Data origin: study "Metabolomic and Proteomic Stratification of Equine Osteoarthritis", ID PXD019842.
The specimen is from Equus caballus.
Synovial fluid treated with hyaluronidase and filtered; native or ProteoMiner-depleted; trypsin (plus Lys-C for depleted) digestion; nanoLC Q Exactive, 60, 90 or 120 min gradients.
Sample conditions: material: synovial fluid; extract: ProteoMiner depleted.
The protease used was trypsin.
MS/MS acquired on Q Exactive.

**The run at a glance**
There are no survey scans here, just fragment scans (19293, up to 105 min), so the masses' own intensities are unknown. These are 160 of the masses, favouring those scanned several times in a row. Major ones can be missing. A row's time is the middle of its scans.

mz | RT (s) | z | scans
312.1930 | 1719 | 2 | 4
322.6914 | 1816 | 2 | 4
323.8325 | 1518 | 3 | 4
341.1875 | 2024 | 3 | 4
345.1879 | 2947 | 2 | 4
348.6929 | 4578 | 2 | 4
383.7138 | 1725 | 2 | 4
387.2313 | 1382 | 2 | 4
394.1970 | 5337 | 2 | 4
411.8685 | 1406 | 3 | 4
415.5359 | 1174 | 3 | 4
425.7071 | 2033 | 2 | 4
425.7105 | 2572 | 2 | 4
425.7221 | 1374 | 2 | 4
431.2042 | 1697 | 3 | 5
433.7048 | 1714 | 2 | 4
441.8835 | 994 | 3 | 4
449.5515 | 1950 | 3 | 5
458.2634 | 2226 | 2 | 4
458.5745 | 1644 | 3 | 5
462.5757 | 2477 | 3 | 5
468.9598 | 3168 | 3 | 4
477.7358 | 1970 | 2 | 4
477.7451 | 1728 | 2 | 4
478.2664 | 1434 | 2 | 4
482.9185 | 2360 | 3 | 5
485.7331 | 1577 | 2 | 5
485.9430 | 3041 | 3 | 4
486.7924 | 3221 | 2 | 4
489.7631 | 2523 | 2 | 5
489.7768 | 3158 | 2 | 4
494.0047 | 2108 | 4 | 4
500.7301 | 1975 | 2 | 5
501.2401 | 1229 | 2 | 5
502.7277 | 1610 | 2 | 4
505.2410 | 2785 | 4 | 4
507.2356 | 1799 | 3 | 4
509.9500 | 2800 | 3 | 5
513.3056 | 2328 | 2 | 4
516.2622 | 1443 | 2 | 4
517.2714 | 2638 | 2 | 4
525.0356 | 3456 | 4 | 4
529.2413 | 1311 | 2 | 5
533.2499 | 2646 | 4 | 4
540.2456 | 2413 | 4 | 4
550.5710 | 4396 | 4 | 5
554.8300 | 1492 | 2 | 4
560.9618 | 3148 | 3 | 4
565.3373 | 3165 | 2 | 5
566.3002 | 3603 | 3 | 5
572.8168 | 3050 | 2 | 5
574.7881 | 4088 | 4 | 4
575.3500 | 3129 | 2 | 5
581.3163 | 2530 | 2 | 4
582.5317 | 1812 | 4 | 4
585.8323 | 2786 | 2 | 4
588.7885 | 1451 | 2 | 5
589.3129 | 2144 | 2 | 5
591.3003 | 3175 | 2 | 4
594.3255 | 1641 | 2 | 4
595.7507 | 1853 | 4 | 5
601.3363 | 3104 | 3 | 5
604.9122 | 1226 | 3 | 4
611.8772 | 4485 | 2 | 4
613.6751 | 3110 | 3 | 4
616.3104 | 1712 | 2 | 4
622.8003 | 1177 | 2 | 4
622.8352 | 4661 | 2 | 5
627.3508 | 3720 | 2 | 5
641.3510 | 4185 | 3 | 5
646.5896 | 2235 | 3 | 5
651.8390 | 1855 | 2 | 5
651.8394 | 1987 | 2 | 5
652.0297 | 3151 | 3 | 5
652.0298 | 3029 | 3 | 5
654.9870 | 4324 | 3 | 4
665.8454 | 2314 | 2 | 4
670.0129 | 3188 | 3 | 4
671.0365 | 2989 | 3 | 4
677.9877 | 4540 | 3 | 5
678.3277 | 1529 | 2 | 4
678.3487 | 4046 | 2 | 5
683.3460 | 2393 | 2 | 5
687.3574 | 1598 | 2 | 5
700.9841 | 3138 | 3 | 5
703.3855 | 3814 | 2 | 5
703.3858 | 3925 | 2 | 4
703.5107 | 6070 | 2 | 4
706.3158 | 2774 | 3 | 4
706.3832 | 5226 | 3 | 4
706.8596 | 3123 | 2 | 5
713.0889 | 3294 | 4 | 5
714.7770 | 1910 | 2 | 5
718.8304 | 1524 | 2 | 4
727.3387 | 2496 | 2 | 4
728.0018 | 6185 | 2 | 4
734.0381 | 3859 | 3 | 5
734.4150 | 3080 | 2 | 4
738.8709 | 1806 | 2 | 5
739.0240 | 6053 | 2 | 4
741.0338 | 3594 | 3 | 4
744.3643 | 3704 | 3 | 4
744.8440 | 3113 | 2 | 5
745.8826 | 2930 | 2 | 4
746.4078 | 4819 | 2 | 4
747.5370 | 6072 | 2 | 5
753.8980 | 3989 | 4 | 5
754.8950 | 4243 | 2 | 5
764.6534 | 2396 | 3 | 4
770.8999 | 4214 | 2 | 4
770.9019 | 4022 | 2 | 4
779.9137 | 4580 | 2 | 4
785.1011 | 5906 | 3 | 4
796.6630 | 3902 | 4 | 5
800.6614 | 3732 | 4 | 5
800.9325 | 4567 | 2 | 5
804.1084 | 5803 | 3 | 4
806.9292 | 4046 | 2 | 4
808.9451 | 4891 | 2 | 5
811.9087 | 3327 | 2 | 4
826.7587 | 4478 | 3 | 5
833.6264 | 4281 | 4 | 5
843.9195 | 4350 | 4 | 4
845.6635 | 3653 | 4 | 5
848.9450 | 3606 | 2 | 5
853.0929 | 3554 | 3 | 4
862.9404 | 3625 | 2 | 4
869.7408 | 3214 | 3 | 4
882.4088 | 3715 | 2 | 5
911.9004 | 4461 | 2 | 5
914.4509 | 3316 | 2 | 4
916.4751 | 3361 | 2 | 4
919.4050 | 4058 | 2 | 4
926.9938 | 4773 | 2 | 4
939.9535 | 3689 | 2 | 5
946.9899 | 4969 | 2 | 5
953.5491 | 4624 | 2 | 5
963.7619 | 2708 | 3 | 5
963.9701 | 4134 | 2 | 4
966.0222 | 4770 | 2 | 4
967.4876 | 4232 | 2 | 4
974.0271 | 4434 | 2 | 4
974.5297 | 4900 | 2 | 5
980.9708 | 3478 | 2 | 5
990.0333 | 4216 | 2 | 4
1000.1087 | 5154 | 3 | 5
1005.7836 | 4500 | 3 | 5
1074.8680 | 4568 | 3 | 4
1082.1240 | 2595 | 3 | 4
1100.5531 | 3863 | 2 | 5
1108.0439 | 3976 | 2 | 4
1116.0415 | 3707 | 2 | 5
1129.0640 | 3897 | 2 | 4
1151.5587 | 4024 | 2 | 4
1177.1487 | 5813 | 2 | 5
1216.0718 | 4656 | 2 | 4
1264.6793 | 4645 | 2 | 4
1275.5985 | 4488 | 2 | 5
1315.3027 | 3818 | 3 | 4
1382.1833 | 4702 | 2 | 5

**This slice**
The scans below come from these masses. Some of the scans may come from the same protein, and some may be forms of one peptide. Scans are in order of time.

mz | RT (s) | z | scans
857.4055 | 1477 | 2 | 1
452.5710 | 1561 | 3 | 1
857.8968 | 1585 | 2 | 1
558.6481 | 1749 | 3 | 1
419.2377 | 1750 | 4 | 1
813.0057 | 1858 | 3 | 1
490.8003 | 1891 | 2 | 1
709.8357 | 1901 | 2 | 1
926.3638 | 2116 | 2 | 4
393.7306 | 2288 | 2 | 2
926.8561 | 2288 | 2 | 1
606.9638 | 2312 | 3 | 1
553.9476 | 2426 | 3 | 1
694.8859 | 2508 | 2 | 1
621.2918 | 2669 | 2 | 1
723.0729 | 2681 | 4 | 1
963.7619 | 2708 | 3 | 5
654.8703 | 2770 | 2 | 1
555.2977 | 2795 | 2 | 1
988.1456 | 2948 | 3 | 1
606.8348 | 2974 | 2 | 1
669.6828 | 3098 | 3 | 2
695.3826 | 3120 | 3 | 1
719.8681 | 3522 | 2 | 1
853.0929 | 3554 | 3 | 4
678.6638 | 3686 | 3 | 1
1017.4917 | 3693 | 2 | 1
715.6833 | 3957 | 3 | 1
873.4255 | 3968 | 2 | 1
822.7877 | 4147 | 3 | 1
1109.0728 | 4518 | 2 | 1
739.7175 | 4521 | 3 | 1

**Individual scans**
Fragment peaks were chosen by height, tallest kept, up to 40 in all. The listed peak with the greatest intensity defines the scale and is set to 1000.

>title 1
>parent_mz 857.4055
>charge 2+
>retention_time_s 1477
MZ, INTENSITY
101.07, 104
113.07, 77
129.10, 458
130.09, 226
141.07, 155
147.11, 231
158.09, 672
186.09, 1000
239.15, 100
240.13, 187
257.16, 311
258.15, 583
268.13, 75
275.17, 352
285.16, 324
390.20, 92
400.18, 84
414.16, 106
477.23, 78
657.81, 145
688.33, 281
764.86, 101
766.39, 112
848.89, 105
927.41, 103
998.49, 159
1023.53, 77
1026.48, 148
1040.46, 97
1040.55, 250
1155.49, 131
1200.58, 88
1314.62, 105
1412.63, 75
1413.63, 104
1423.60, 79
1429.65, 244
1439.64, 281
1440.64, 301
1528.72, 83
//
Peak identities: 147.11 -> y1; 275.17 -> y2; 390.20 -> y3; 477.23 -> y4; 688.33 -> y6; 1040.55 -> y9; 1200.58 -> y10; 1314.62 -> y11; 657.81 -> y11(2+); 1429.65 -> y12; 1528.72 -> y13; 764.86 -> y13(2+); 186.09 -> b2; 285.16 -> b3; 400.18 -> b4; 927.41 -> b8; 1026.48 -> b9; 1439.64 -> b13; 129.10 -> y1-H2O; 130.09 -> y1-NH3; 258.15 -> y2-NH3; 1023.53 -> y9-NH3; 1412.63 -> y12-NH3; 268.13 -> b3-NH3; 158.09 -> a2; 257.16 -> a3; 998.49 -> a9; 848.89 -> prec-NH3(2+); 414.16 -> internal PNSD; 101.07 -> immonium Q; 1413.63 -> y12-NH3 isotope; 1440.64 -> b13 isotope
Rank 1: NAVDNC(+57.02)PRVPNSDQK - 99%
From: Cartilage oligomeric matrix protein (COMP, F6U3D3)

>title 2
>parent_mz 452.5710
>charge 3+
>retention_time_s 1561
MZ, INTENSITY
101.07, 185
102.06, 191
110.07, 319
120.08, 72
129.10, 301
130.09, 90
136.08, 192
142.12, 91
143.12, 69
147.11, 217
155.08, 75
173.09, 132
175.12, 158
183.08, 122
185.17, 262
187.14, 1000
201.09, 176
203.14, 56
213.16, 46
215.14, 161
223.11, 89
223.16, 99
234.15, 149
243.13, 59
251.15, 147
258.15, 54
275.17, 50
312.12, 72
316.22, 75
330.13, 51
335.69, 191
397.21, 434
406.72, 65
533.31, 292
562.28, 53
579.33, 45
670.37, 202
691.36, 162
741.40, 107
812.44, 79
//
Peak identities: 175.12 -> y1; 533.31 -> y5; 670.37 -> y6; 335.69 -> y6(2+); 741.40 -> y7; 812.44 -> y8; 406.72 -> y8(2+); 215.14 -> b2; 562.28 -> y11-H2O(2+); 397.21 -> b4-H2O; 187.14 -> a2; 173.09 -> internal EA-CO; 183.08 -> internal EA-H2O; 201.09 -> internal EA; 243.13 -> internal IE; 258.15 -> internal GTV; 312.12 -> internal EAE-H2O; 330.13 -> internal EAE; 102.06 -> immonium E; 110.07 -> immonium H
Rank 1: TIEAEAAHGTVTR - 99%
From: Isocitrate dehydrogenase [NADP] (IDH2, A0A5F5PUT8)

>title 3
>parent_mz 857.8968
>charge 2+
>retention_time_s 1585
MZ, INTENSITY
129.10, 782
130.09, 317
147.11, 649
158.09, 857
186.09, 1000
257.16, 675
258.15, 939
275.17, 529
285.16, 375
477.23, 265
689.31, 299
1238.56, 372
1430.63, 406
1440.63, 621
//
Relative to scan 1, the neutral mass is about 0.98 Da heavier. The peaks in common include that scan's b2, b3, y1, y2 and y4. Moved by the same mass: scan 1's b13 to 1440.63, y6 to 689.31, y12 to 1430.63.
Peak identities: 147.11 -> y1; 275.17 -> y2; 477.23 -> y4; 689.31 -> y6; 1430.63 -> y12; 186.09 -> b2; 285.16 -> b3; 1238.56 -> b11; 1440.63 -> b13; 129.10 -> y1-H2O; 130.09 -> y1-NH3; 258.15 -> y2-NH3; 158.09 -> a2; 257.16 -> a3
Rank 1: NAVDNC(+57.02)PRVPN(+0.98)SDQK - 90%
From: Cartilage oligomeric matrix protein (COMP, F6U3D3)

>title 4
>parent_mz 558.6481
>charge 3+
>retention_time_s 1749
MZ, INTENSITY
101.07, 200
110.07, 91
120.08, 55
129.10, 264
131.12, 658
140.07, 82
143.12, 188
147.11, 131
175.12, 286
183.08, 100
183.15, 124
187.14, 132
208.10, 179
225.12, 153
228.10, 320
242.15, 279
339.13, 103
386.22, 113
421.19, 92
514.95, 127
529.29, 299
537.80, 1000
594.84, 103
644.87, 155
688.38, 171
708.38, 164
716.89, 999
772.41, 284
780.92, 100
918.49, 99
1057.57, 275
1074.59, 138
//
Peak identities: 175.12 -> y1; 386.22 -> y3; 1074.59 -> y9; 537.80 -> y9(2+); 688.38 -> y12(2+); 716.89 -> y13(2+); 780.92 -> y14(2+); 242.15 -> b2; 644.87 -> b12(2+); 1057.57 -> y9-NH3; 529.29 -> y9-NH3(2+); 708.38 -> y13-NH3(2+); 772.41 -> y14-NH3(2+); 225.12 -> b2-NH3; 101.07 -> immonium Q; 110.07 -> immonium H
Rank 1: IQGSTIPINHARPNR - 90%
From: 10-formyltetrahydrofolate dehydrogenase (ALDH1L1, H9H007)

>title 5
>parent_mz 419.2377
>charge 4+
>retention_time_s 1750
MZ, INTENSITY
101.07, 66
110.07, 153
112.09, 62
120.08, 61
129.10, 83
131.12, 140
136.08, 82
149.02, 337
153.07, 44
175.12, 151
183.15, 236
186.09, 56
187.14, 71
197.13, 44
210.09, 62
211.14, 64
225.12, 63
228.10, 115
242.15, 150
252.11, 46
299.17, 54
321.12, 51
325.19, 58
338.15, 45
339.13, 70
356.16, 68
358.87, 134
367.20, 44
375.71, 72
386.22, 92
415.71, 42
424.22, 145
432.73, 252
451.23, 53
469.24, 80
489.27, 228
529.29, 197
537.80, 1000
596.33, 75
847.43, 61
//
The same neutral mass as scan 4, at another charge and at about the same time. Shared peaks include that scan's b2, y1, y3 and y9(2+).
Peak identities: 175.12 -> y1; 386.22 -> y3; 375.71 -> y6(2+); 432.73 -> y7(2+); 489.27 -> y8(2+); 537.80 -> y9(2+); 358.87 -> y9(3+); 242.15 -> b2; 299.17 -> b3; 596.33 -> y5-NH3; 367.20 -> y6-NH3(2+); 847.43 -> y7-NH3; 424.22 -> y7-NH3(2+); 529.29 -> y9-NH3(2+); 225.12 -> b2-NH3; 469.24 -> b5-H2O; 183.15 -> internal IP-CO; 186.09 -> internal QG; 211.14 -> internal IP; 252.11 -> internal NH; 325.19 -> internal PIN; 101.07 -> immonium Q; 110.07 -> immonium H; 112.09 -> immonium R-NH3
Rank 1: IQGSTIPINHARPNR - 99%
From: 10-formyltetrahydrofolate dehydrogenase (ALDH1L1, H9H007)

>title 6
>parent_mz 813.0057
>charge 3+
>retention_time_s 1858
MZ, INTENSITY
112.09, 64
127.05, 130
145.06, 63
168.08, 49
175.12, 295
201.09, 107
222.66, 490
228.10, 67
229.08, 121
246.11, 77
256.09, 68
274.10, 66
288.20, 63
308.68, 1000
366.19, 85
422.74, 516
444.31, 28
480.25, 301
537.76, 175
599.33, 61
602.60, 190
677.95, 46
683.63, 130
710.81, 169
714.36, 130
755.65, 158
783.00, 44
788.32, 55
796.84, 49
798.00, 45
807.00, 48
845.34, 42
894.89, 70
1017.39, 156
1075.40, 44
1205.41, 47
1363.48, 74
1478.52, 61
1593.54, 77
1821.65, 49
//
Peak identities: 175.12 -> y1; 288.20 -> y2; 444.31 -> y3; 222.66 -> y3(2+); 308.68 -> y5(2+); 366.19 -> y6(2+); 422.74 -> y7(2+); 480.25 -> y8(2+); 537.76 -> y9(2+); 710.81 -> y12(2+); 796.84 -> y14(2+); 683.63 -> y18(3+); 755.65 -> y20(3+); 274.10 -> b2; 845.34 -> b7; 1017.39 -> b9; 1363.48 -> b12; 1478.52 -> b13; 1593.54 -> b14; 1821.65 -> b16; 1075.40 -> b19(2+); 599.33 -> y5-NH3; 714.36 -> y6-NH3; 788.32 -> y14-NH3(2+); 894.89 -> y16-NH3(2+); 256.09 -> b2-H2O; 145.06 -> a1; 246.11 -> a2; 807.00 -> prec-H2O(3+); 112.09 -> immonium R-NH3
Rank 1: (+57.02)-DTDQDGRGDAC(+57.02)DDDIDGDRIR - 55%; D(+57.02)TDQDGRGDAC(+57.02)DDDIDGDRIR - 10%; other - 35%
Same sequence; the site is what is uncertain.
From: Cartilage oligomeric matrix protein (COMP, F6U3D3), if the peptide is right

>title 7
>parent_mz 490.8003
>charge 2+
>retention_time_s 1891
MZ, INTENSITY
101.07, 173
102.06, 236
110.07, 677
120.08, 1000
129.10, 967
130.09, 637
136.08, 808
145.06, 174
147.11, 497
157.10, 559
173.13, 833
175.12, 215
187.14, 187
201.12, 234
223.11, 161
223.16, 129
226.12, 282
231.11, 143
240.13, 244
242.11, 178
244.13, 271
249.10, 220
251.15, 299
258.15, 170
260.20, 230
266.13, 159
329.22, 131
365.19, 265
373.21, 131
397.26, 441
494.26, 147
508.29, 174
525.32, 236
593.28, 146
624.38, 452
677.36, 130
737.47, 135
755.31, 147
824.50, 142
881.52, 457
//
Peak identities: 147.11 -> y1; 260.20 -> y2; 397.26 -> y3; 525.32 -> y4; 624.38 -> y5; 737.47 -> y6; 824.50 -> y7; 881.52 -> y8; 157.10 -> b2; 244.13 -> b3; 130.09 -> y1-NH3; 508.29 -> y4-NH3; 226.12 -> b3-H2O; 129.10 -> a2; 145.06 -> internal GS; 173.13 -> internal SL-CO; 201.12 -> internal SL; 223.16 -> internal HL-CO; 240.13 -> internal GSL-H2O; 251.15 -> internal HL; 258.15 -> internal GSL; 266.13 -> internal QH; 365.19 -> internal VQH; 101.07 -> immonium Q; 110.07 -> immonium H
Rank 1: VGSLVQHLK - 99%
From: Sorbitol dehydrogenase (SORD, F7A1C3)

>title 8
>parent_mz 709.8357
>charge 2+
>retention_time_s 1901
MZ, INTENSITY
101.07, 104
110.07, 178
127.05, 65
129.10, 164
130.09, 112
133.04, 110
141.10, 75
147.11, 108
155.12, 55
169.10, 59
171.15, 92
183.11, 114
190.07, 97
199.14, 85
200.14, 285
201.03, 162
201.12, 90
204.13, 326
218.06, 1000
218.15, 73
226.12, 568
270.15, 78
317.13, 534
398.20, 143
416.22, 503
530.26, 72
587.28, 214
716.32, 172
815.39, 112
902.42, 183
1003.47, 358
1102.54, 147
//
Peak identities: 147.11 -> y1; 204.13 -> y2; 416.22 -> y4; 530.26 -> y5; 587.28 -> y6; 716.32 -> y7; 815.39 -> y8; 902.42 -> y9; 1003.47 -> y10; 1102.54 -> y11; 218.06 -> b2; 317.13 -> b3; 129.10 -> y1-H2O; 130.09 -> y1-NH3; 398.20 -> y4-H2O; 190.07 -> a2; 171.15 -> internal VV-CO; 183.11 -> internal VT-H2O; 199.14 -> internal VV; 201.12 -> internal VT; 133.04 -> immonium C(cam)
Rank 1: GC(+57.02)VVTSVEGNPDGK - 99%
From: Pleckstrin (PLEK, A0A9L0T257)

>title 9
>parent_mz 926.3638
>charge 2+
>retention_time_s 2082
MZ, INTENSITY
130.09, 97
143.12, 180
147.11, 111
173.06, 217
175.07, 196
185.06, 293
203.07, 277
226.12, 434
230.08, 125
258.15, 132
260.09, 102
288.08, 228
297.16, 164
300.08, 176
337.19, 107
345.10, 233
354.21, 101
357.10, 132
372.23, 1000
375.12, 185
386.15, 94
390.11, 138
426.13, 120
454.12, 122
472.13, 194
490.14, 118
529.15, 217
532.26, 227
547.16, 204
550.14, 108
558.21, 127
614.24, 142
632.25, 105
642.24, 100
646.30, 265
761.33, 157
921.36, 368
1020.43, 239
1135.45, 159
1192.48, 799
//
Peak identities: 147.11 -> y1; 372.23 -> y3; 532.26 -> y4; 646.30 -> y5; 761.33 -> y6; 921.36 -> y7; 1020.43 -> y8; 1135.45 -> y9; 1192.48 -> y10; 203.07 -> b2; 375.12 -> b4; 490.14 -> b5; 547.16 -> b6; 130.09 -> y1-NH3; 258.15 -> y2-NH3; 354.21 -> y3-H2O; 185.06 -> b2-H2O; 300.08 -> b3-H2O; 357.10 -> b4-H2O; 472.13 -> b5-H2O; 529.15 -> b6-H2O; 642.24 -> b7-H2O; 175.07 -> a2; 173.06 -> internal DG; 226.12 -> internal PQ; 230.08 -> internal DN; 260.09 -> internal SDG; 288.08 -> internal DGD; 345.10 -> internal DGDG; 386.15 -> internal C(+57.02)PQ; 390.11 -> internal C(+57.02)DN; 550.14 -> internal C(+57.02)DNC(+57.02)
Rank 1: DSDGDGIGDVC(+57.02)DNC(+57.02)PQK - 99%
From: Cartilage oligomeric matrix protein (COMP, F6U3D3)

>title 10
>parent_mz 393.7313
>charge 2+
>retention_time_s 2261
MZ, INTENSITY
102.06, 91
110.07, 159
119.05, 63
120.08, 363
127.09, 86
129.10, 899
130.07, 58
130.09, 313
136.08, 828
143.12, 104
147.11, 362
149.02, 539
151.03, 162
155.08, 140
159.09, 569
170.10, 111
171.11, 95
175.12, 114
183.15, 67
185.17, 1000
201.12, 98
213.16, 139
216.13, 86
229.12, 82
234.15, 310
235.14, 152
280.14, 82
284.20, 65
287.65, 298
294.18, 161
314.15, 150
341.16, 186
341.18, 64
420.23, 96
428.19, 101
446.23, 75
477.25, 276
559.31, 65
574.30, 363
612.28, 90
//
Peak identities: 147.11 -> y1; 234.15 -> y2; 420.23 -> y3; 477.25 -> y4; 574.30 -> y5; 287.65 -> y5(2+); 213.16 -> b2; 129.10 -> y1-H2O; 130.09 -> y1-NH3; 216.13 -> y2-H2O; 185.17 -> a2; 127.09 -> internal PG-CO; 155.08 -> internal PG; 341.16 -> internal PGW; 428.19 -> internal PGWS; 159.09 -> immonium W
Rank 1: LVPGWSK - 99%
From: Isocitrate dehydrogenase [NADP] (IDH2, A0A5F5PUT8)

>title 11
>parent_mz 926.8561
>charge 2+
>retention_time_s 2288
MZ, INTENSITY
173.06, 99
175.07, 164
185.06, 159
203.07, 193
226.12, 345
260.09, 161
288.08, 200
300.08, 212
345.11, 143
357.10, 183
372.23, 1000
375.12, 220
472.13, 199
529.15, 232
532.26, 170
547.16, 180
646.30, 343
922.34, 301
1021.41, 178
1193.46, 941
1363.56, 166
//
Relative to scan 9, this peptide measures about 0.98 Da heavier. The peaks in common include that scan's b2, b4, b6, y3 and y4. Shifted by that mass: scan 9's y7 to 922.34, y8 to 1021.41, y10 to 1193.46.
Peak identities: 372.23 -> y3; 532.26 -> y4; 922.34 -> y7; 1021.41 -> y8; 1193.46 -> y10; 1363.56 -> y12; 203.07 -> b2; 375.12 -> b4; 547.16 -> b6; 185.06 -> b2-H2O; 300.08 -> b3-H2O; 357.10 -> b4-H2O; 472.13 -> b5-H2O; 529.15 -> b6-H2O; 175.07 -> a2; 173.06 -> internal DG; 226.12 -> internal PQ; 260.09 -> internal SDG; 288.08 -> internal DGD; 345.11 -> internal DGDG
Rank 1: DSDGDGIGDVC(+57.02)DN(+0.98)C(+57.02)PQK - 80%; other - 20%
From: Cartilage oligomeric matrix protein (COMP, F6U3D3), if the peptide is right

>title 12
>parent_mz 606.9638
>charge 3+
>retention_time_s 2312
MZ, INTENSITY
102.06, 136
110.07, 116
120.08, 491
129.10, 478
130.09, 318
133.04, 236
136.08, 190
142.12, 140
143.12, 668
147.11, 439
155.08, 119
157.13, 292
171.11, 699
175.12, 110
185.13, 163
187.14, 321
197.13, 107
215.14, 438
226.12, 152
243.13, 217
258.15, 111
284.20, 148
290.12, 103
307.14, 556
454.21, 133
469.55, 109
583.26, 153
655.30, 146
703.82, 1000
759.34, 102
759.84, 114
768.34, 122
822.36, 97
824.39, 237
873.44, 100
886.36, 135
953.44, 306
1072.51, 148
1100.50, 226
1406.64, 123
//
Peak identities: 147.11 -> y1; 307.14 -> y2; 454.21 -> y3; 583.26 -> y4; 655.30 -> y11(2+); 1406.64 -> y12; 703.82 -> y12(2+); 768.34 -> y13(2+); 171.11 -> b2; 284.20 -> b3; 129.10 -> y1-H2O; 130.09 -> y1-NH3; 290.12 -> y2-NH3; 759.34 -> y13-H2O(2+); 143.12 -> a2; 155.08 -> internal PG; 157.13 -> internal AI-CO; 185.13 -> internal AI; 215.14 -> internal IE-CO; 226.12 -> internal PGA; 243.13 -> internal IE; 102.06 -> immonium E; 120.08 -> immonium F; 133.04 -> immonium C(cam); 759.84 -> y13-H2O(2+) isotope
Rank 1: VAIEPGAPRETDEFC(+57.02)K - 99%
From: Sorbitol dehydrogenase (SORD, F7A1C3)

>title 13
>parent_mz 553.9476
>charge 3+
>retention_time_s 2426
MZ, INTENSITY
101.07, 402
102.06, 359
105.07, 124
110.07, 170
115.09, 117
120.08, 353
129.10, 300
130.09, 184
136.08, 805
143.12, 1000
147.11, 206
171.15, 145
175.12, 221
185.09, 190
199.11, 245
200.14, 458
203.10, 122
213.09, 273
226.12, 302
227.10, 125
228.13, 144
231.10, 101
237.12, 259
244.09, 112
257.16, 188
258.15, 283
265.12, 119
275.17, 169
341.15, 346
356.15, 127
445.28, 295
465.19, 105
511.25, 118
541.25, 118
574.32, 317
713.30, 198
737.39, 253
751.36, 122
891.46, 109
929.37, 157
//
Peak identities: 147.11 -> y1; 275.17 -> y2; 445.28 -> y4; 574.32 -> y5; 737.39 -> y6; 751.36 -> b7; 129.10 -> y1-H2O; 130.09 -> y1-NH3; 257.16 -> y2-H2O; 258.15 -> y2-NH3; 891.46 -> y8-H2O; 356.15 -> internal PEE; 101.07 -> immonium Q; 102.06 -> immonium E; 136.08 -> immonium Y
Rank 1: LPQPEEGATYEGIQK - 65%; IPQPEEGATYEGIQK - 25%
The sequence fits with Ile and with Leu.
From: 10-formyltetrahydrofolate dehydrogenase (ALDH1L1, H9H007)

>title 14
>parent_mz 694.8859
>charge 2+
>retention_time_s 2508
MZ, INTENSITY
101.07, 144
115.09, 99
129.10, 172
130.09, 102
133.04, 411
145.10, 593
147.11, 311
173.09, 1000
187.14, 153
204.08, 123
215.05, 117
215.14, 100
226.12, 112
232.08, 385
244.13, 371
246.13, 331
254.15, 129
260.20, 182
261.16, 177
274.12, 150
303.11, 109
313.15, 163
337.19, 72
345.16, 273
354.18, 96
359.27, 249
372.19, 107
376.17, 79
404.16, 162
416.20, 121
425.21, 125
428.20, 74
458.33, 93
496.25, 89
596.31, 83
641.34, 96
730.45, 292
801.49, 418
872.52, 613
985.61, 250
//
Peak identities: 147.11 -> y1; 260.20 -> y2; 359.27 -> y3; 458.33 -> y4; 730.45 -> y7; 801.49 -> y8; 872.52 -> y9; 985.61 -> y10; 173.09 -> b2; 244.13 -> b3; 404.16 -> b4; 129.10 -> y1-H2O; 130.09 -> y1-NH3; 226.12 -> b3-H2O; 145.10 -> a2; 376.17 -> a4; 204.08 -> internal AC(+57.02)-CO; 232.08 -> internal AC(+57.02); 246.13 -> internal C(+57.02)L-CO; 274.12 -> internal C(+57.02)L; 303.11 -> internal AAC(+57.02); 345.16 -> internal AC(+57.02)L; 372.19 -> internal GNTV; 416.20 -> internal AAC(+57.02)L; 133.04 -> immonium C(cam)
Rank 1: TAAC(+57.02)LAAGNTVVIK - 99%
From: 10-formyltetrahydrofolate dehydrogenase (ALDH1L1, H9H007)

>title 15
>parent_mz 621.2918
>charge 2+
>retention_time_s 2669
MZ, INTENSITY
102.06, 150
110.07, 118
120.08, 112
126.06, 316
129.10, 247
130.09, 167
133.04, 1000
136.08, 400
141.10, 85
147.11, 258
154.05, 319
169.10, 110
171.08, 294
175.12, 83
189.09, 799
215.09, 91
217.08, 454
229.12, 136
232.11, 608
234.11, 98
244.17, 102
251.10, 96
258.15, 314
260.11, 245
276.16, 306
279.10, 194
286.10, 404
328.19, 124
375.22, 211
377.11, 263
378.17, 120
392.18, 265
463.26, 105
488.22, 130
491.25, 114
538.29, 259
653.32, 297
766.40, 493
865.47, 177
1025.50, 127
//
Peak identities: 147.11 -> y1; 276.16 -> y2; 375.22 -> y3; 538.29 -> y4; 653.32 -> y5; 766.40 -> y6; 865.47 -> y7; 1025.50 -> y8; 217.08 -> b2; 377.11 -> b3; 129.10 -> y1-H2O; 130.09 -> y1-NH3; 258.15 -> y2-H2O; 189.09 -> a2; 229.12 -> internal ID; 232.11 -> internal C(+57.02)V-CO; 251.10 -> internal DY-CO; 260.11 -> internal C(+57.02)V; 279.10 -> internal DY; 328.19 -> internal VID; 378.17 -> internal DYV; 392.18 -> internal IDY; 488.22 -> internal C(+57.02)VID; 491.25 -> internal VIDY; 102.06 -> immonium E; 133.04 -> immonium C(cam); 136.08 -> immonium Y
Rank 1: SEC(+57.02)VIDYVEK - 99%
From: 10-formyltetrahydrofolate dehydrogenase (ALDH1L1, H9H007)

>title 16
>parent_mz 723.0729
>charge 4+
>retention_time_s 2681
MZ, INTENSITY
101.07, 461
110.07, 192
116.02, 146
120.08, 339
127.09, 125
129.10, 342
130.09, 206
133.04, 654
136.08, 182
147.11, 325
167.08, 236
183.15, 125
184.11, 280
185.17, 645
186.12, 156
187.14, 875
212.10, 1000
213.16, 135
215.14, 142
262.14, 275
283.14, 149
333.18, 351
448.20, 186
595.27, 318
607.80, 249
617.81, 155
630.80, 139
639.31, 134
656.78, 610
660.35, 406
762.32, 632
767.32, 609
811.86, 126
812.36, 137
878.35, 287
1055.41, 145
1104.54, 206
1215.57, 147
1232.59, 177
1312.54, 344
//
Peak identities: 147.11 -> y1; 262.14 -> y2; 333.18 -> y3; 448.20 -> y4; 595.27 -> y5; 767.32 -> y7; 1055.41 -> y9; 213.16 -> b2; 129.10 -> y1-H2O; 130.09 -> y1-NH3; 878.35 -> y8-NH3; 185.17 -> a2; 283.14 -> internal PGQ; 101.07 -> immonium Q; 120.08 -> immonium F; 133.04 -> immonium C(cam)
Rank 1: LVPNPGQEDADRDGVGDVC(+57.02)QGDFDADK - 90%
From: Cartilage oligomeric matrix protein (COMP, F6U3D3)

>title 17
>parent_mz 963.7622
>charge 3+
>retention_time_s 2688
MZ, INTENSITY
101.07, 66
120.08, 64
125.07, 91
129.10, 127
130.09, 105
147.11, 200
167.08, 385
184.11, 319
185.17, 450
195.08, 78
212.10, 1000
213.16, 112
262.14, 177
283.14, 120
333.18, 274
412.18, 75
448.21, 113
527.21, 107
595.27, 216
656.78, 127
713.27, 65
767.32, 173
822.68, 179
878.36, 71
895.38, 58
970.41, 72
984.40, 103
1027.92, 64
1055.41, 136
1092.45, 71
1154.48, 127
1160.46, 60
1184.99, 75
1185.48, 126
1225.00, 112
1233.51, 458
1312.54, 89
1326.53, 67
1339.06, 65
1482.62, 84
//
The same neutral mass as scan 16, at another charge and at about the same time. Recurring here: that scan's b2, y1, y2, y3, y4, y5, y7 and y9.
Peak identities: 147.11 -> y1; 262.14 -> y2; 333.18 -> y3; 448.21 -> y4; 595.27 -> y5; 767.32 -> y7; 895.38 -> y8; 1055.41 -> y9; 1154.48 -> y10; 1326.53 -> y12; 1482.62 -> y14; 970.41 -> y18(2+); 1027.92 -> y19(2+); 1092.45 -> y20(2+); 1184.99 -> y22(2+); 1233.51 -> y23(2+); 1339.06 -> y25(2+); 213.16 -> b2; 129.10 -> y1-H2O; 130.09 -> y1-NH3; 878.36 -> y8-NH3; 1225.00 -> y23-NH3(2+); 185.17 -> a2; 184.11 -> internal PN-CO; 212.10 -> internal PN; 283.14 -> internal PGQ; 412.18 -> internal PGQE; 527.21 -> internal PGQED; 101.07 -> immonium Q; 120.08 -> immonium F; 1185.48 -> y22(2+) isotope
Rank 1: LVPNPGQEDADRDGVGDVC(+57.02)QGDFDADK - 99%
From: Cartilage oligomeric matrix protein (COMP, F6U3D3)

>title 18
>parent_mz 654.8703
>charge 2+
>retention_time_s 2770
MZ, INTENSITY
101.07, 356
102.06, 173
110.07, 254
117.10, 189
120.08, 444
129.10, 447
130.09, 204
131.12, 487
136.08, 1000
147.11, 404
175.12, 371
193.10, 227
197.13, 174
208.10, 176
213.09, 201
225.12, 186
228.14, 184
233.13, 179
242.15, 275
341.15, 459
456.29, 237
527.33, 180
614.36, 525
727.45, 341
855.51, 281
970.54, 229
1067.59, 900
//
Peak identities: 175.12 -> y1; 456.29 -> y4; 527.33 -> y5; 614.36 -> y6; 727.45 -> y7; 855.51 -> y8; 970.54 -> y9; 1067.59 -> y10; 242.15 -> b2; 225.12 -> b2-NH3; 341.15 -> internal QPD; 101.07 -> immonium Q
Rank 1: LQPDQLSAPALR - 99%
From: Aminopeptidase (LVRN, F6X9V1)

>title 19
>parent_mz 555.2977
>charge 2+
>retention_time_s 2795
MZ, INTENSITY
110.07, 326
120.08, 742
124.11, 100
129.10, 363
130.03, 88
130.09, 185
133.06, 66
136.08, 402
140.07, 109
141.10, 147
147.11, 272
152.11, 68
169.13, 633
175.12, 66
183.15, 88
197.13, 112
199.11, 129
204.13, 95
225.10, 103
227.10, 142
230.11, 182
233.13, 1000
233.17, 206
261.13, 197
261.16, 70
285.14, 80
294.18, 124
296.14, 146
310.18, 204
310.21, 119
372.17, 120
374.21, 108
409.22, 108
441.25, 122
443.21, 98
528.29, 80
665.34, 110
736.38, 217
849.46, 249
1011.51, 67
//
Peak identities: 147.11 -> y1; 294.18 -> y2; 441.25 -> y3; 665.34 -> y5; 736.38 -> y6; 849.46 -> y7; 261.13 -> b2; 374.21 -> b3; 129.10 -> y1-H2O; 130.09 -> y1-NH3; 197.13 -> b2-CH4SO; 310.21 -> b3-CH4SO; 233.13 -> a2; 225.10 -> internal SH; 285.14 -> internal HF; 296.14 -> internal ASH; 372.17 -> internal SHF; 409.22 -> internal LASH; 443.21 -> internal ASHF; 110.07 -> immonium H; 120.08 -> immonium F
Rank 1: M(+15.99)ILASHFFK - 99%
From: 10-formyltetrahydrofolate dehydrogenase (ALDH1L1, H9H007)

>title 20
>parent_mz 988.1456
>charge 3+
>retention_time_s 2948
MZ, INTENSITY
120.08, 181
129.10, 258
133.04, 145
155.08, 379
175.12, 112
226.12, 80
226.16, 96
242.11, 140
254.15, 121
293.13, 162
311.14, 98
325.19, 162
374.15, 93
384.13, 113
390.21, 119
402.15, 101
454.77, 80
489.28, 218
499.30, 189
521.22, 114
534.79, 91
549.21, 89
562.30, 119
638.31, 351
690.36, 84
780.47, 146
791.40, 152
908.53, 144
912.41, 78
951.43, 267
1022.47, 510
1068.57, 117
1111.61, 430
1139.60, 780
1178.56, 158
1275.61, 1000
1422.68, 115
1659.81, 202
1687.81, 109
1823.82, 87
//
Peak identities: 175.12 -> y1; 390.21 -> y4; 562.30 -> y6; 690.36 -> y7; 791.40 -> y8; 951.43 -> y9; 1022.47 -> y10; 1178.56 -> y12; 1275.61 -> y13; 638.31 -> y13(2+); 1422.68 -> y14; 1823.82 -> y18; 912.41 -> y18(2+); 499.30 -> b4; 780.47 -> b7; 908.53 -> b8; 454.77 -> b8(2+); 1068.57 -> b9; 534.79 -> b9(2+); 1139.60 -> b10; 1687.81 -> b15; 226.12 -> b2-H2O; 325.19 -> b3-H2O; 129.10 -> a1; 1111.61 -> a10; 1659.81 -> a15; 155.08 -> internal PG; 242.11 -> internal PGS; 254.15 -> internal PGV; 402.15 -> internal PGSC(+57.02); 549.21 -> internal PGSC(+57.02)F; 120.08 -> immonium F; 133.04 -> immonium C(cam)
Rank 1: (+57.02)-VSVRPLAQC(+57.02)APGSC(+57.02)FPGVAC(+57.02)TQTASGAR - 75%; other - 25%
From: Cartilage oligomeric matrix protein (COMP, F6U3D3), if the peptide is right

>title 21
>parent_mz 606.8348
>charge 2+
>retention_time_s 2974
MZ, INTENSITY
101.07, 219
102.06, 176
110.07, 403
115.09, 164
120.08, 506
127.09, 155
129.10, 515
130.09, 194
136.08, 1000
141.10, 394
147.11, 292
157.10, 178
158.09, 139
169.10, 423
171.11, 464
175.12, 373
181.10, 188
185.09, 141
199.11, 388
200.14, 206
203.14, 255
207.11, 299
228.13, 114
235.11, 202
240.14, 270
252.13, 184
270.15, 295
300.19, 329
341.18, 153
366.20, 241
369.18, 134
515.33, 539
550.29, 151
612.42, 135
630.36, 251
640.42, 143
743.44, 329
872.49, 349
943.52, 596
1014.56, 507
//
Peak identities: 175.12 -> y1; 515.33 -> y5; 630.36 -> y6; 743.44 -> y7; 872.49 -> y8; 943.52 -> y9; 1014.56 -> y10; 199.11 -> b2; 270.15 -> b3; 341.18 -> b4; 158.09 -> y1-NH3; 181.10 -> b2-H2O; 252.13 -> b3-H2O; 171.11 -> a2; 240.14 -> internal PAA; 369.18 -> internal PAAE; 102.06 -> immonium E
Rank 1: TPAAELDGLVAR - 99%
From: 2'-5'-oligoadenylate synthase 3 (OAS3, A0A3Q2HTX9)

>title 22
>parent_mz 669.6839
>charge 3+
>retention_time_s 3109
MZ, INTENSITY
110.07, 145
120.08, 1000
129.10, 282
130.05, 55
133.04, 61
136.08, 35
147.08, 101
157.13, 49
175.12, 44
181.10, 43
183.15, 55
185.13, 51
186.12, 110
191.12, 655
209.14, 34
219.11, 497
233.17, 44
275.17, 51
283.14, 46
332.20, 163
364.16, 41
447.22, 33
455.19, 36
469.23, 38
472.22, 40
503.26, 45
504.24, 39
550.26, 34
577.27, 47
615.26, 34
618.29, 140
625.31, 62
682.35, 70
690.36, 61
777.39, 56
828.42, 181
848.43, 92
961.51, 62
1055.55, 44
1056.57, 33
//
Peak identities: 147.08 -> y1; 275.17 -> y2; 447.22 -> y4; 504.24 -> y5; 618.29 -> y6; 828.42 -> y8; 1055.55 -> y10; 219.11 -> b2; 332.20 -> b3; 130.05 -> y1-NH3; 191.12 -> a2; 157.13 -> internal LA-CO; 185.13 -> internal LA; 186.12 -> internal GK; 364.16 -> internal PEH; 577.27 -> internal PEHVN; 690.36 -> internal PEHVNL; 110.07 -> immonium H; 120.08 -> immonium F
Rank 1: AFLASPEHVNLPINGN(+0.98)GKQ - 80%; AFLASPEHVNLPIN(+0.98)GNGKQ - 10%
Same sequence; the site is what is uncertain.
From: Glutathione S-transferase (LOC100053249, F6VSN2)

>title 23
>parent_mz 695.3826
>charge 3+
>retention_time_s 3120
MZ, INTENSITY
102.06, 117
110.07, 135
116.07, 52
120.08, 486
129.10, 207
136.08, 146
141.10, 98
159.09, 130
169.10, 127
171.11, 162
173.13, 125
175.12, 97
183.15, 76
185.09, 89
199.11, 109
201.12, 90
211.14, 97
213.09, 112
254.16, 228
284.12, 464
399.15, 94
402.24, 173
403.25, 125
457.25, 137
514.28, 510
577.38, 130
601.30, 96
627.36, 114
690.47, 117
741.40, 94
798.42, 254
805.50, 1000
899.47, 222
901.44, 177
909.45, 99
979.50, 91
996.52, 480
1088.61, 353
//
Peak identities: 175.12 -> y1; 457.25 -> y4; 514.28 -> y5; 627.36 -> y6; 741.40 -> y7; 798.42 -> y8; 899.47 -> y9; 996.52 -> y10; 254.16 -> b2; 577.38 -> b5; 690.47 -> b6; 805.50 -> b7; 403.25 -> b7(2+); 1088.61 -> b10; 979.50 -> y10-NH3; 141.10 -> internal PA-CO; 169.10 -> internal PA; 171.11 -> internal LG; 183.15 -> internal PI-CO; 185.09 -> internal DP-CO; 199.11 -> internal PT; 211.14 -> internal PI; 213.09 -> internal DP; 284.12 -> internal DPA; 399.15 -> internal DPAD
Rank 1: PRPIILDPADPTGNLGPNAR - 99%
From: 2'-5'-oligoadenylate synthase 3 (OAS3, A0A3Q2HTX9)

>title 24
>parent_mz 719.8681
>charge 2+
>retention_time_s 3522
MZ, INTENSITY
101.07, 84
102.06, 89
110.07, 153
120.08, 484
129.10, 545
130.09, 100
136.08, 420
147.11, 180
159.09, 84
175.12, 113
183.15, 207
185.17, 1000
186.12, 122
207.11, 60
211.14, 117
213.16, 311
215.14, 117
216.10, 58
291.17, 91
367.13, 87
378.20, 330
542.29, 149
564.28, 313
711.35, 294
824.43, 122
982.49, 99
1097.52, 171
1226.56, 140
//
Peak identities: 147.11 -> y1; 291.17 -> y3; 378.20 -> y4; 564.28 -> y5; 711.35 -> y6; 824.43 -> y7; 982.49 -> y9; 1097.52 -> y10; 1226.56 -> y11; 213.16 -> b2; 129.10 -> y1-H2O; 130.09 -> y1-NH3; 185.17 -> a2; 215.14 -> internal TL; 102.06 -> immonium E; 120.08 -> immonium F; 159.09 -> immonium W
Rank 1: VLEDGTLFWSGSK - 99%
From: Ubiquitin-like modifier-activating enzyme 7 (UBA7, F7CFS8)

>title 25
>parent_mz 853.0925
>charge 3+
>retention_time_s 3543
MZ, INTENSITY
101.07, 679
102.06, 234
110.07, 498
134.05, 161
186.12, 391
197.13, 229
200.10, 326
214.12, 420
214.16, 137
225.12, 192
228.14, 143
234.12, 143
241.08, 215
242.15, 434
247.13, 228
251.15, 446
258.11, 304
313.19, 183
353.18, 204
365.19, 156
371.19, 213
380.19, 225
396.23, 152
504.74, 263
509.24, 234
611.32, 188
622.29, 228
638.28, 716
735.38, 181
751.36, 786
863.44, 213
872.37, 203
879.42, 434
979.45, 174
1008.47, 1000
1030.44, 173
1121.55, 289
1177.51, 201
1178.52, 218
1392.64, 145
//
Peak identities: -
Rank 1: no peptide assigned

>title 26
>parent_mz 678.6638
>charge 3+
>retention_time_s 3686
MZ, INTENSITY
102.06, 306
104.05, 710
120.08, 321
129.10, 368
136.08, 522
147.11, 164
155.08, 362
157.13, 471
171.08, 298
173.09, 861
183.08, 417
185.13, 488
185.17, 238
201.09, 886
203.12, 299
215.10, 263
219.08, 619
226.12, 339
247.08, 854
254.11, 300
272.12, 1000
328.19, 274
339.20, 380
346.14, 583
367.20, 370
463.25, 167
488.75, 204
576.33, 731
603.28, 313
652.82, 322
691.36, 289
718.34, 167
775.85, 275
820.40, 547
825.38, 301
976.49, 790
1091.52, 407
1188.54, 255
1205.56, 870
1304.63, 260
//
Peak identities: 147.11 -> y1; 463.25 -> y3; 576.33 -> y4; 691.36 -> y5; 820.40 -> y6; 976.49 -> y8; 488.75 -> y8(2+); 1091.52 -> y9; 1205.56 -> y10; 603.28 -> y10(2+); 1304.63 -> y11; 652.82 -> y11(2+); 718.34 -> y12(2+); 775.85 -> y13(2+); 825.38 -> y14(2+); 201.09 -> b2; 272.12 -> b3; 129.10 -> y1-H2O; 1188.54 -> y10-NH3; 183.08 -> b2-H2O; 254.11 -> b3-H2O; 367.20 -> b4-H2O; 102.06 -> a1; 173.09 -> a2; 157.13 -> internal AL-CO; 185.13 -> internal AL; 215.10 -> internal VD; 219.08 -> internal DM-CO; 247.08 -> internal DM; 328.19 -> internal LVD; 346.14 -> internal VDM; 104.05 -> immonium M
Rank 1: EAALVDMVNDGVEDLRC(+57.02)K - 99%
From: Glutathione S-transferase (LOC100053249, F6VSN2)

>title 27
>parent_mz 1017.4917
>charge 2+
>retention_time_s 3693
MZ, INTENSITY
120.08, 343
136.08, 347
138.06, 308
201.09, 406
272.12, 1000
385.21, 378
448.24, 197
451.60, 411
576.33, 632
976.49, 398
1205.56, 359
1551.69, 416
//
The same neutral mass as scan 26, at another charge and at about the same time. Shared peaks include that scan's b2, b3, y4, y8 and y10.
Peak identities: 576.33 -> y4; 976.49 -> y8; 1205.56 -> y10; 201.09 -> b2; 272.12 -> b3; 385.21 -> b4
Rank 1: EAALVDMVNDGVEDLRC(+57.02)K - 90%
From: Glutathione S-transferase (LOC100053249, F6VSN2)

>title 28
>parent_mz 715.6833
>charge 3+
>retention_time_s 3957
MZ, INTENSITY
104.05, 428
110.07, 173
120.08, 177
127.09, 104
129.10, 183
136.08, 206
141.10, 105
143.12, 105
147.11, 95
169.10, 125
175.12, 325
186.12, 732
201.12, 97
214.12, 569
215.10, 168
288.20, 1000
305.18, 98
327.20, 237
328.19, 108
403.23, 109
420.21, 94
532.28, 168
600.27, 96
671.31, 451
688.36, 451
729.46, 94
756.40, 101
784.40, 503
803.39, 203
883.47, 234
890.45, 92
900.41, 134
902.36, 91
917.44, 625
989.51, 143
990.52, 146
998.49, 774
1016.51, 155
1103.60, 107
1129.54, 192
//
Peak identities: 175.12 -> y1; 288.20 -> y2; 403.23 -> y3; 532.28 -> y4; 688.36 -> y6; 803.39 -> y7; 917.44 -> y8; 1016.51 -> y9; 600.27 -> b5; 671.31 -> b6; 784.40 -> b7; 883.47 -> b8; 998.49 -> b9; 1129.54 -> b10; 900.41 -> y8-NH3; 756.40 -> a7; 186.12 -> internal VN-CO; 214.12 -> internal VN; 215.10 -> internal VD; 328.19 -> internal LVD; 104.05 -> immonium M
Rank 1: DQREAALVDMVNDGVEDLR - 99%
From: Glutathione S-transferase (LOC100053249, F6VSN2)

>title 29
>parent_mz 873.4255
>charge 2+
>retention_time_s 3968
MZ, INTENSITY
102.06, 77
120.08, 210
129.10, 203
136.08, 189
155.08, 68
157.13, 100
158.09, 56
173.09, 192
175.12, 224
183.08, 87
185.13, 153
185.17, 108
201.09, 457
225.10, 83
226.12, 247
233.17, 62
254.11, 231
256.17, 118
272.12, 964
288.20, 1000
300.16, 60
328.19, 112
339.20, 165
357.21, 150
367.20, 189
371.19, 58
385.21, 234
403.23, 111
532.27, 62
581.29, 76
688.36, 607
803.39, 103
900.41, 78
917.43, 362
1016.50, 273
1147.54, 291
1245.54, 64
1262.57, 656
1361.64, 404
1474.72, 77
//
Against scan 27, this peptide measures about 288.13 Da lighter. Recurring here: scan 27's b2, b3 and b4. Moved by the same mass: scan 27's y4 to 288.20 (y2 here), y8 to 688.36 (y6 here), y10 to 917.43 (y8 here).
Peak identities: 175.12 -> y1; 288.20 -> y2; 403.23 -> y3; 532.27 -> y4; 688.36 -> y6; 803.39 -> y7; 917.43 -> y8; 1016.50 -> y9; 1147.54 -> y10; 1262.57 -> y11; 1361.64 -> y12; 1474.72 -> y13; 201.09 -> b2; 272.12 -> b3; 385.21 -> b4; 158.09 -> y1-NH3; 900.41 -> y8-NH3; 1245.54 -> y11-NH3; 183.08 -> b2-H2O; 254.11 -> b3-H2O; 367.20 -> b4-H2O; 581.29 -> b6-H2O; 102.06 -> a1; 173.09 -> a2; 357.21 -> a4; 157.13 -> internal AL-CO; 185.13 -> internal AL; 256.17 -> internal AAL; 328.19 -> internal LVD
Rank 1: EAALVDMVNDGVEDLR - 99%
From: Glutathione S-transferase (LOC100053249, F6VSN2)

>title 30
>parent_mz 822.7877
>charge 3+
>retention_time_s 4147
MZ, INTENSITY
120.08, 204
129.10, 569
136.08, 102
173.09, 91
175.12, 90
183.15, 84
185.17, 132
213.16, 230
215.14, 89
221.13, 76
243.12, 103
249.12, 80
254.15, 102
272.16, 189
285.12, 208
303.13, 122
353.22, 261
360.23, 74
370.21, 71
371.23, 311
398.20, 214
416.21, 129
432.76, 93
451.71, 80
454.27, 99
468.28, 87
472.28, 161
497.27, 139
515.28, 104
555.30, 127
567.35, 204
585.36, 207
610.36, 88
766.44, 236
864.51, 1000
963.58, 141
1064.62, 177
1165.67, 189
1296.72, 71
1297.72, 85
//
Peak identities: 175.12 -> y1; 555.30 -> y5; 864.51 -> y8; 432.76 -> y8(2+); 963.58 -> y9; 1064.62 -> y10; 1165.67 -> y11; 1296.72 -> y12; 303.13 -> b4; 416.21 -> b5; 515.28 -> b6; 285.12 -> b4-H2O; 398.20 -> b5-H2O; 497.27 -> b6-H2O; 610.36 -> b7-H2O; 173.09 -> internal AT; 185.17 -> internal LV-CO; 213.16 -> internal LV; 215.14 -> internal TL; 254.15 -> internal GTL-H2O; 272.16 -> internal GTL; 371.23 -> internal GTLV; 1297.72 -> y12 isotope
Rank 1: SGGTLVLVGLGSEMTTVPLVHAATR - 90%
From: Sorbitol dehydrogenase (SORD, F7A1C3)

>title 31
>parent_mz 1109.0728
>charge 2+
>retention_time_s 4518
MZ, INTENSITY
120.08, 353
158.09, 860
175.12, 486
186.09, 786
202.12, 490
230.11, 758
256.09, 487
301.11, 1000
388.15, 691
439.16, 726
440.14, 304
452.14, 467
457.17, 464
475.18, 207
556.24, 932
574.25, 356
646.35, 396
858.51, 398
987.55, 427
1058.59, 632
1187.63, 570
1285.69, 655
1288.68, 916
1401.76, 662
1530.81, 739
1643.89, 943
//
Peak identities: 175.12 -> y1; 646.35 -> y6; 858.51 -> y8; 987.55 -> y9; 1058.59 -> y10; 1187.63 -> y11; 1288.68 -> y12; 1401.76 -> y13; 1530.81 -> y14; 1643.89 -> y15; 186.09 -> b2; 301.11 -> b3; 388.15 -> b4; 475.18 -> b5; 574.25 -> b6; 457.17 -> b5-H2O; 556.24 -> b6-H2O; 158.09 -> a2
Rank 1: (+57.02)-GADSSVLELTEAELVTAEAVR - 75%; other - 25%
From: 10-formyltetrahydrofolate dehydrogenase (ALDH1L1, H9H007), if the peptide is right

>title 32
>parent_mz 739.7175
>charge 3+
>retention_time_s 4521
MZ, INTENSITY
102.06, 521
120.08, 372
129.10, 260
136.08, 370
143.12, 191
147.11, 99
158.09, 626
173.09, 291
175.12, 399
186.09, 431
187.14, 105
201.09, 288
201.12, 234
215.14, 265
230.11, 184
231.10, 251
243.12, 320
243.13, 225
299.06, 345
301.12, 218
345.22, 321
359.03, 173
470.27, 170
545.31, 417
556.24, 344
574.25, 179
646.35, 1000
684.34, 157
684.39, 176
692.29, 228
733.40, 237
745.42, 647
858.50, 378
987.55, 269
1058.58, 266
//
Peak identities: 175.12 -> y1; 345.22 -> y3; 545.31 -> y5; 646.35 -> y6; 745.42 -> y7; 858.50 -> y8; 987.55 -> y9; 1058.58 -> y10; 186.09 -> b2; 301.12 -> b3; 574.25 -> b6; 556.24 -> b6-H2O; 158.09 -> a2; 173.09 -> internal TA; 187.14 -> internal LT-CO; 201.09 -> internal EA; 201.12 -> internal VT; 215.14 -> internal LT; 231.10 -> internal TE; 243.13 -> internal LE; 102.06 -> immonium E
Rank 1: (+57.02)-GADSSVLELTEAELVTAEAVR - 70%; other - 30%
From: 10-formyltetrahydrofolate dehydrogenase (ALDH1L1, H9H007), if the peptide is right

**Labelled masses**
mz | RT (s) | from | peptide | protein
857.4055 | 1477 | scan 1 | NAVDNC(+57.02)PRVPNSDQK | COMP
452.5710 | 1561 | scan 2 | TIEAEAAHGTVTR | IDH2
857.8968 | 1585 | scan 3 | NAVDNC(+57.02)PRVPN(+0.98)SDQK | COMP
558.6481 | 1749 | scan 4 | IQGSTIPINHARPNR | ALDH1L1
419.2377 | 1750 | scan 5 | IQGSTIPINHARPNR | ALDH1L1
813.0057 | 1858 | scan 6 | (+57.02)-DTDQDGRGDAC(+57.02)DDDIDGDRIR (uncertain) | COMP, if the peptide is right
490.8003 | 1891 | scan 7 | VGSLVQHLK | SORD
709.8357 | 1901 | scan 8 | GC(+57.02)VVTSVEGNPDGK | PLEK
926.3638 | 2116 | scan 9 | DSDGDGIGDVC(+57.02)DNC(+57.02)PQK | COMP
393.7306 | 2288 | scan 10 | LVPGWSK | IDH2
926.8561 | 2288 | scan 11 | DSDGDGIGDVC(+57.02)DN(+0.98)C(+57.02)PQK (uncertain) | COMP, if the peptide is right
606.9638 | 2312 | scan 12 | VAIEPGAPRETDEFC(+57.02)K | SORD
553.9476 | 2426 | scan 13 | LPQPEEGATYEGIQK (I or L uncertain) | ALDH1L1
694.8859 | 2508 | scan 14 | TAAC(+57.02)LAAGNTVVIK | ALDH1L1
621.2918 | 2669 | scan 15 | SEC(+57.02)VIDYVEK | ALDH1L1
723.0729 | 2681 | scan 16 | LVPNPGQEDADRDGVGDVC(+57.02)QGDFDADK | COMP
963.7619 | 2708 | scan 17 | LVPNPGQEDADRDGVGDVC(+57.02)QGDFDADK | COMP
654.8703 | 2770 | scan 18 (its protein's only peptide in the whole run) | LQPDQLSAPALR | LVRN (rests on one peptide)
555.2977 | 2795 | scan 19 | M(+15.99)ILASHFFK | ALDH1L1
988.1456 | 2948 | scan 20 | (+57.02)-VSVRPLAQC(+57.02)APGSC(+57.02)FPGVAC(+57.02)TQTASGAR (uncertain) | COMP, if the peptide is right
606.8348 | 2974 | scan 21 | TPAAELDGLVAR | OAS3
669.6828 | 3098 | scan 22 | AFLASPEHVNLPINGN(+0.98)GKQ (site uncertain) | Glutathione S-transferase (F6VSN2)
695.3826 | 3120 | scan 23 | PRPIILDPADPTGNLGPNAR | OAS3
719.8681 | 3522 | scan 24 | VLEDGTLFWSGSK | UBA7
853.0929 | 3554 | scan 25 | not assigned | -
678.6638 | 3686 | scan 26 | EAALVDMVNDGVEDLRC(+57.02)K | Glutathione S-transferase (F6VSN2)
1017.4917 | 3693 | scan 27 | EAALVDMVNDGVEDLRC(+57.02)K | Glutathione S-transferase (F6VSN2)
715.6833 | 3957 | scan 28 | DQREAALVDMVNDGVEDLR | Glutathione S-transferase (F6VSN2)
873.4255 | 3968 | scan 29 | EAALVDMVNDGVEDLR | Glutathione S-transferase (F6VSN2)
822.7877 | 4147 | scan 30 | SGGTLVLVGLGSEMTTVPLVHAATR | SORD
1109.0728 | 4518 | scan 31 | (+57.02)-GADSSVLELTEAELVTAEAVR (uncertain) | ALDH1L1, if the peptide is right
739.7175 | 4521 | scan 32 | (+57.02)-GADSSVLELTEAELVTAEAVR (uncertain) | ALDH1L1, if the peptide is right

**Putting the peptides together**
- Scans 1, 3, 9, 16 and 17: 3 peptides of Cartilage oligomeric matrix protein (COMP, F6U3D3). These scans cover residues 386-417 and 490-516 of its 761 residues. Scans 6, 11 and 20 may belong here too.
- Scans 2 and 10: 2 peptides of Isocitrate dehydrogenase [NADP] (IDH2, A0A5F5PUT8). These scans cover residues 180-186 and 361-373 of its 472 residues.
- Scans 4, 5, 13, 14, 15 and 19: 5 peptides of 10-formyltetrahydrofolate dehydrogenase (ALDH1L1, H9H007). These scans cover residues 191-205, 311-319, 414-423, 552-566 and 596-609 of its 914 residues. Scans 31 and 32 may belong here too.
- Scans 7, 12 and 30: 3 peptides of Sorbitol dehydrogenase (SORD, F7A1C3). These scans cover residues 78-86, 91-106 and 265-289 of its 356 residues.
- Scans 21 and 23: 2 peptides of 2'-5'-oligoadenylate synthase 3 (OAS3, A0A3Q2HTX9). These scans cover residues 6-17 and 1036-1055 of its 1089 residues.
- Scans 22, 26, 27, 28 and 29: 4 peptides of Glutathione S-transferase (LOC100053249, F6VSN2). These scans cover residues 93-113 and 202-220 of its 220 residues.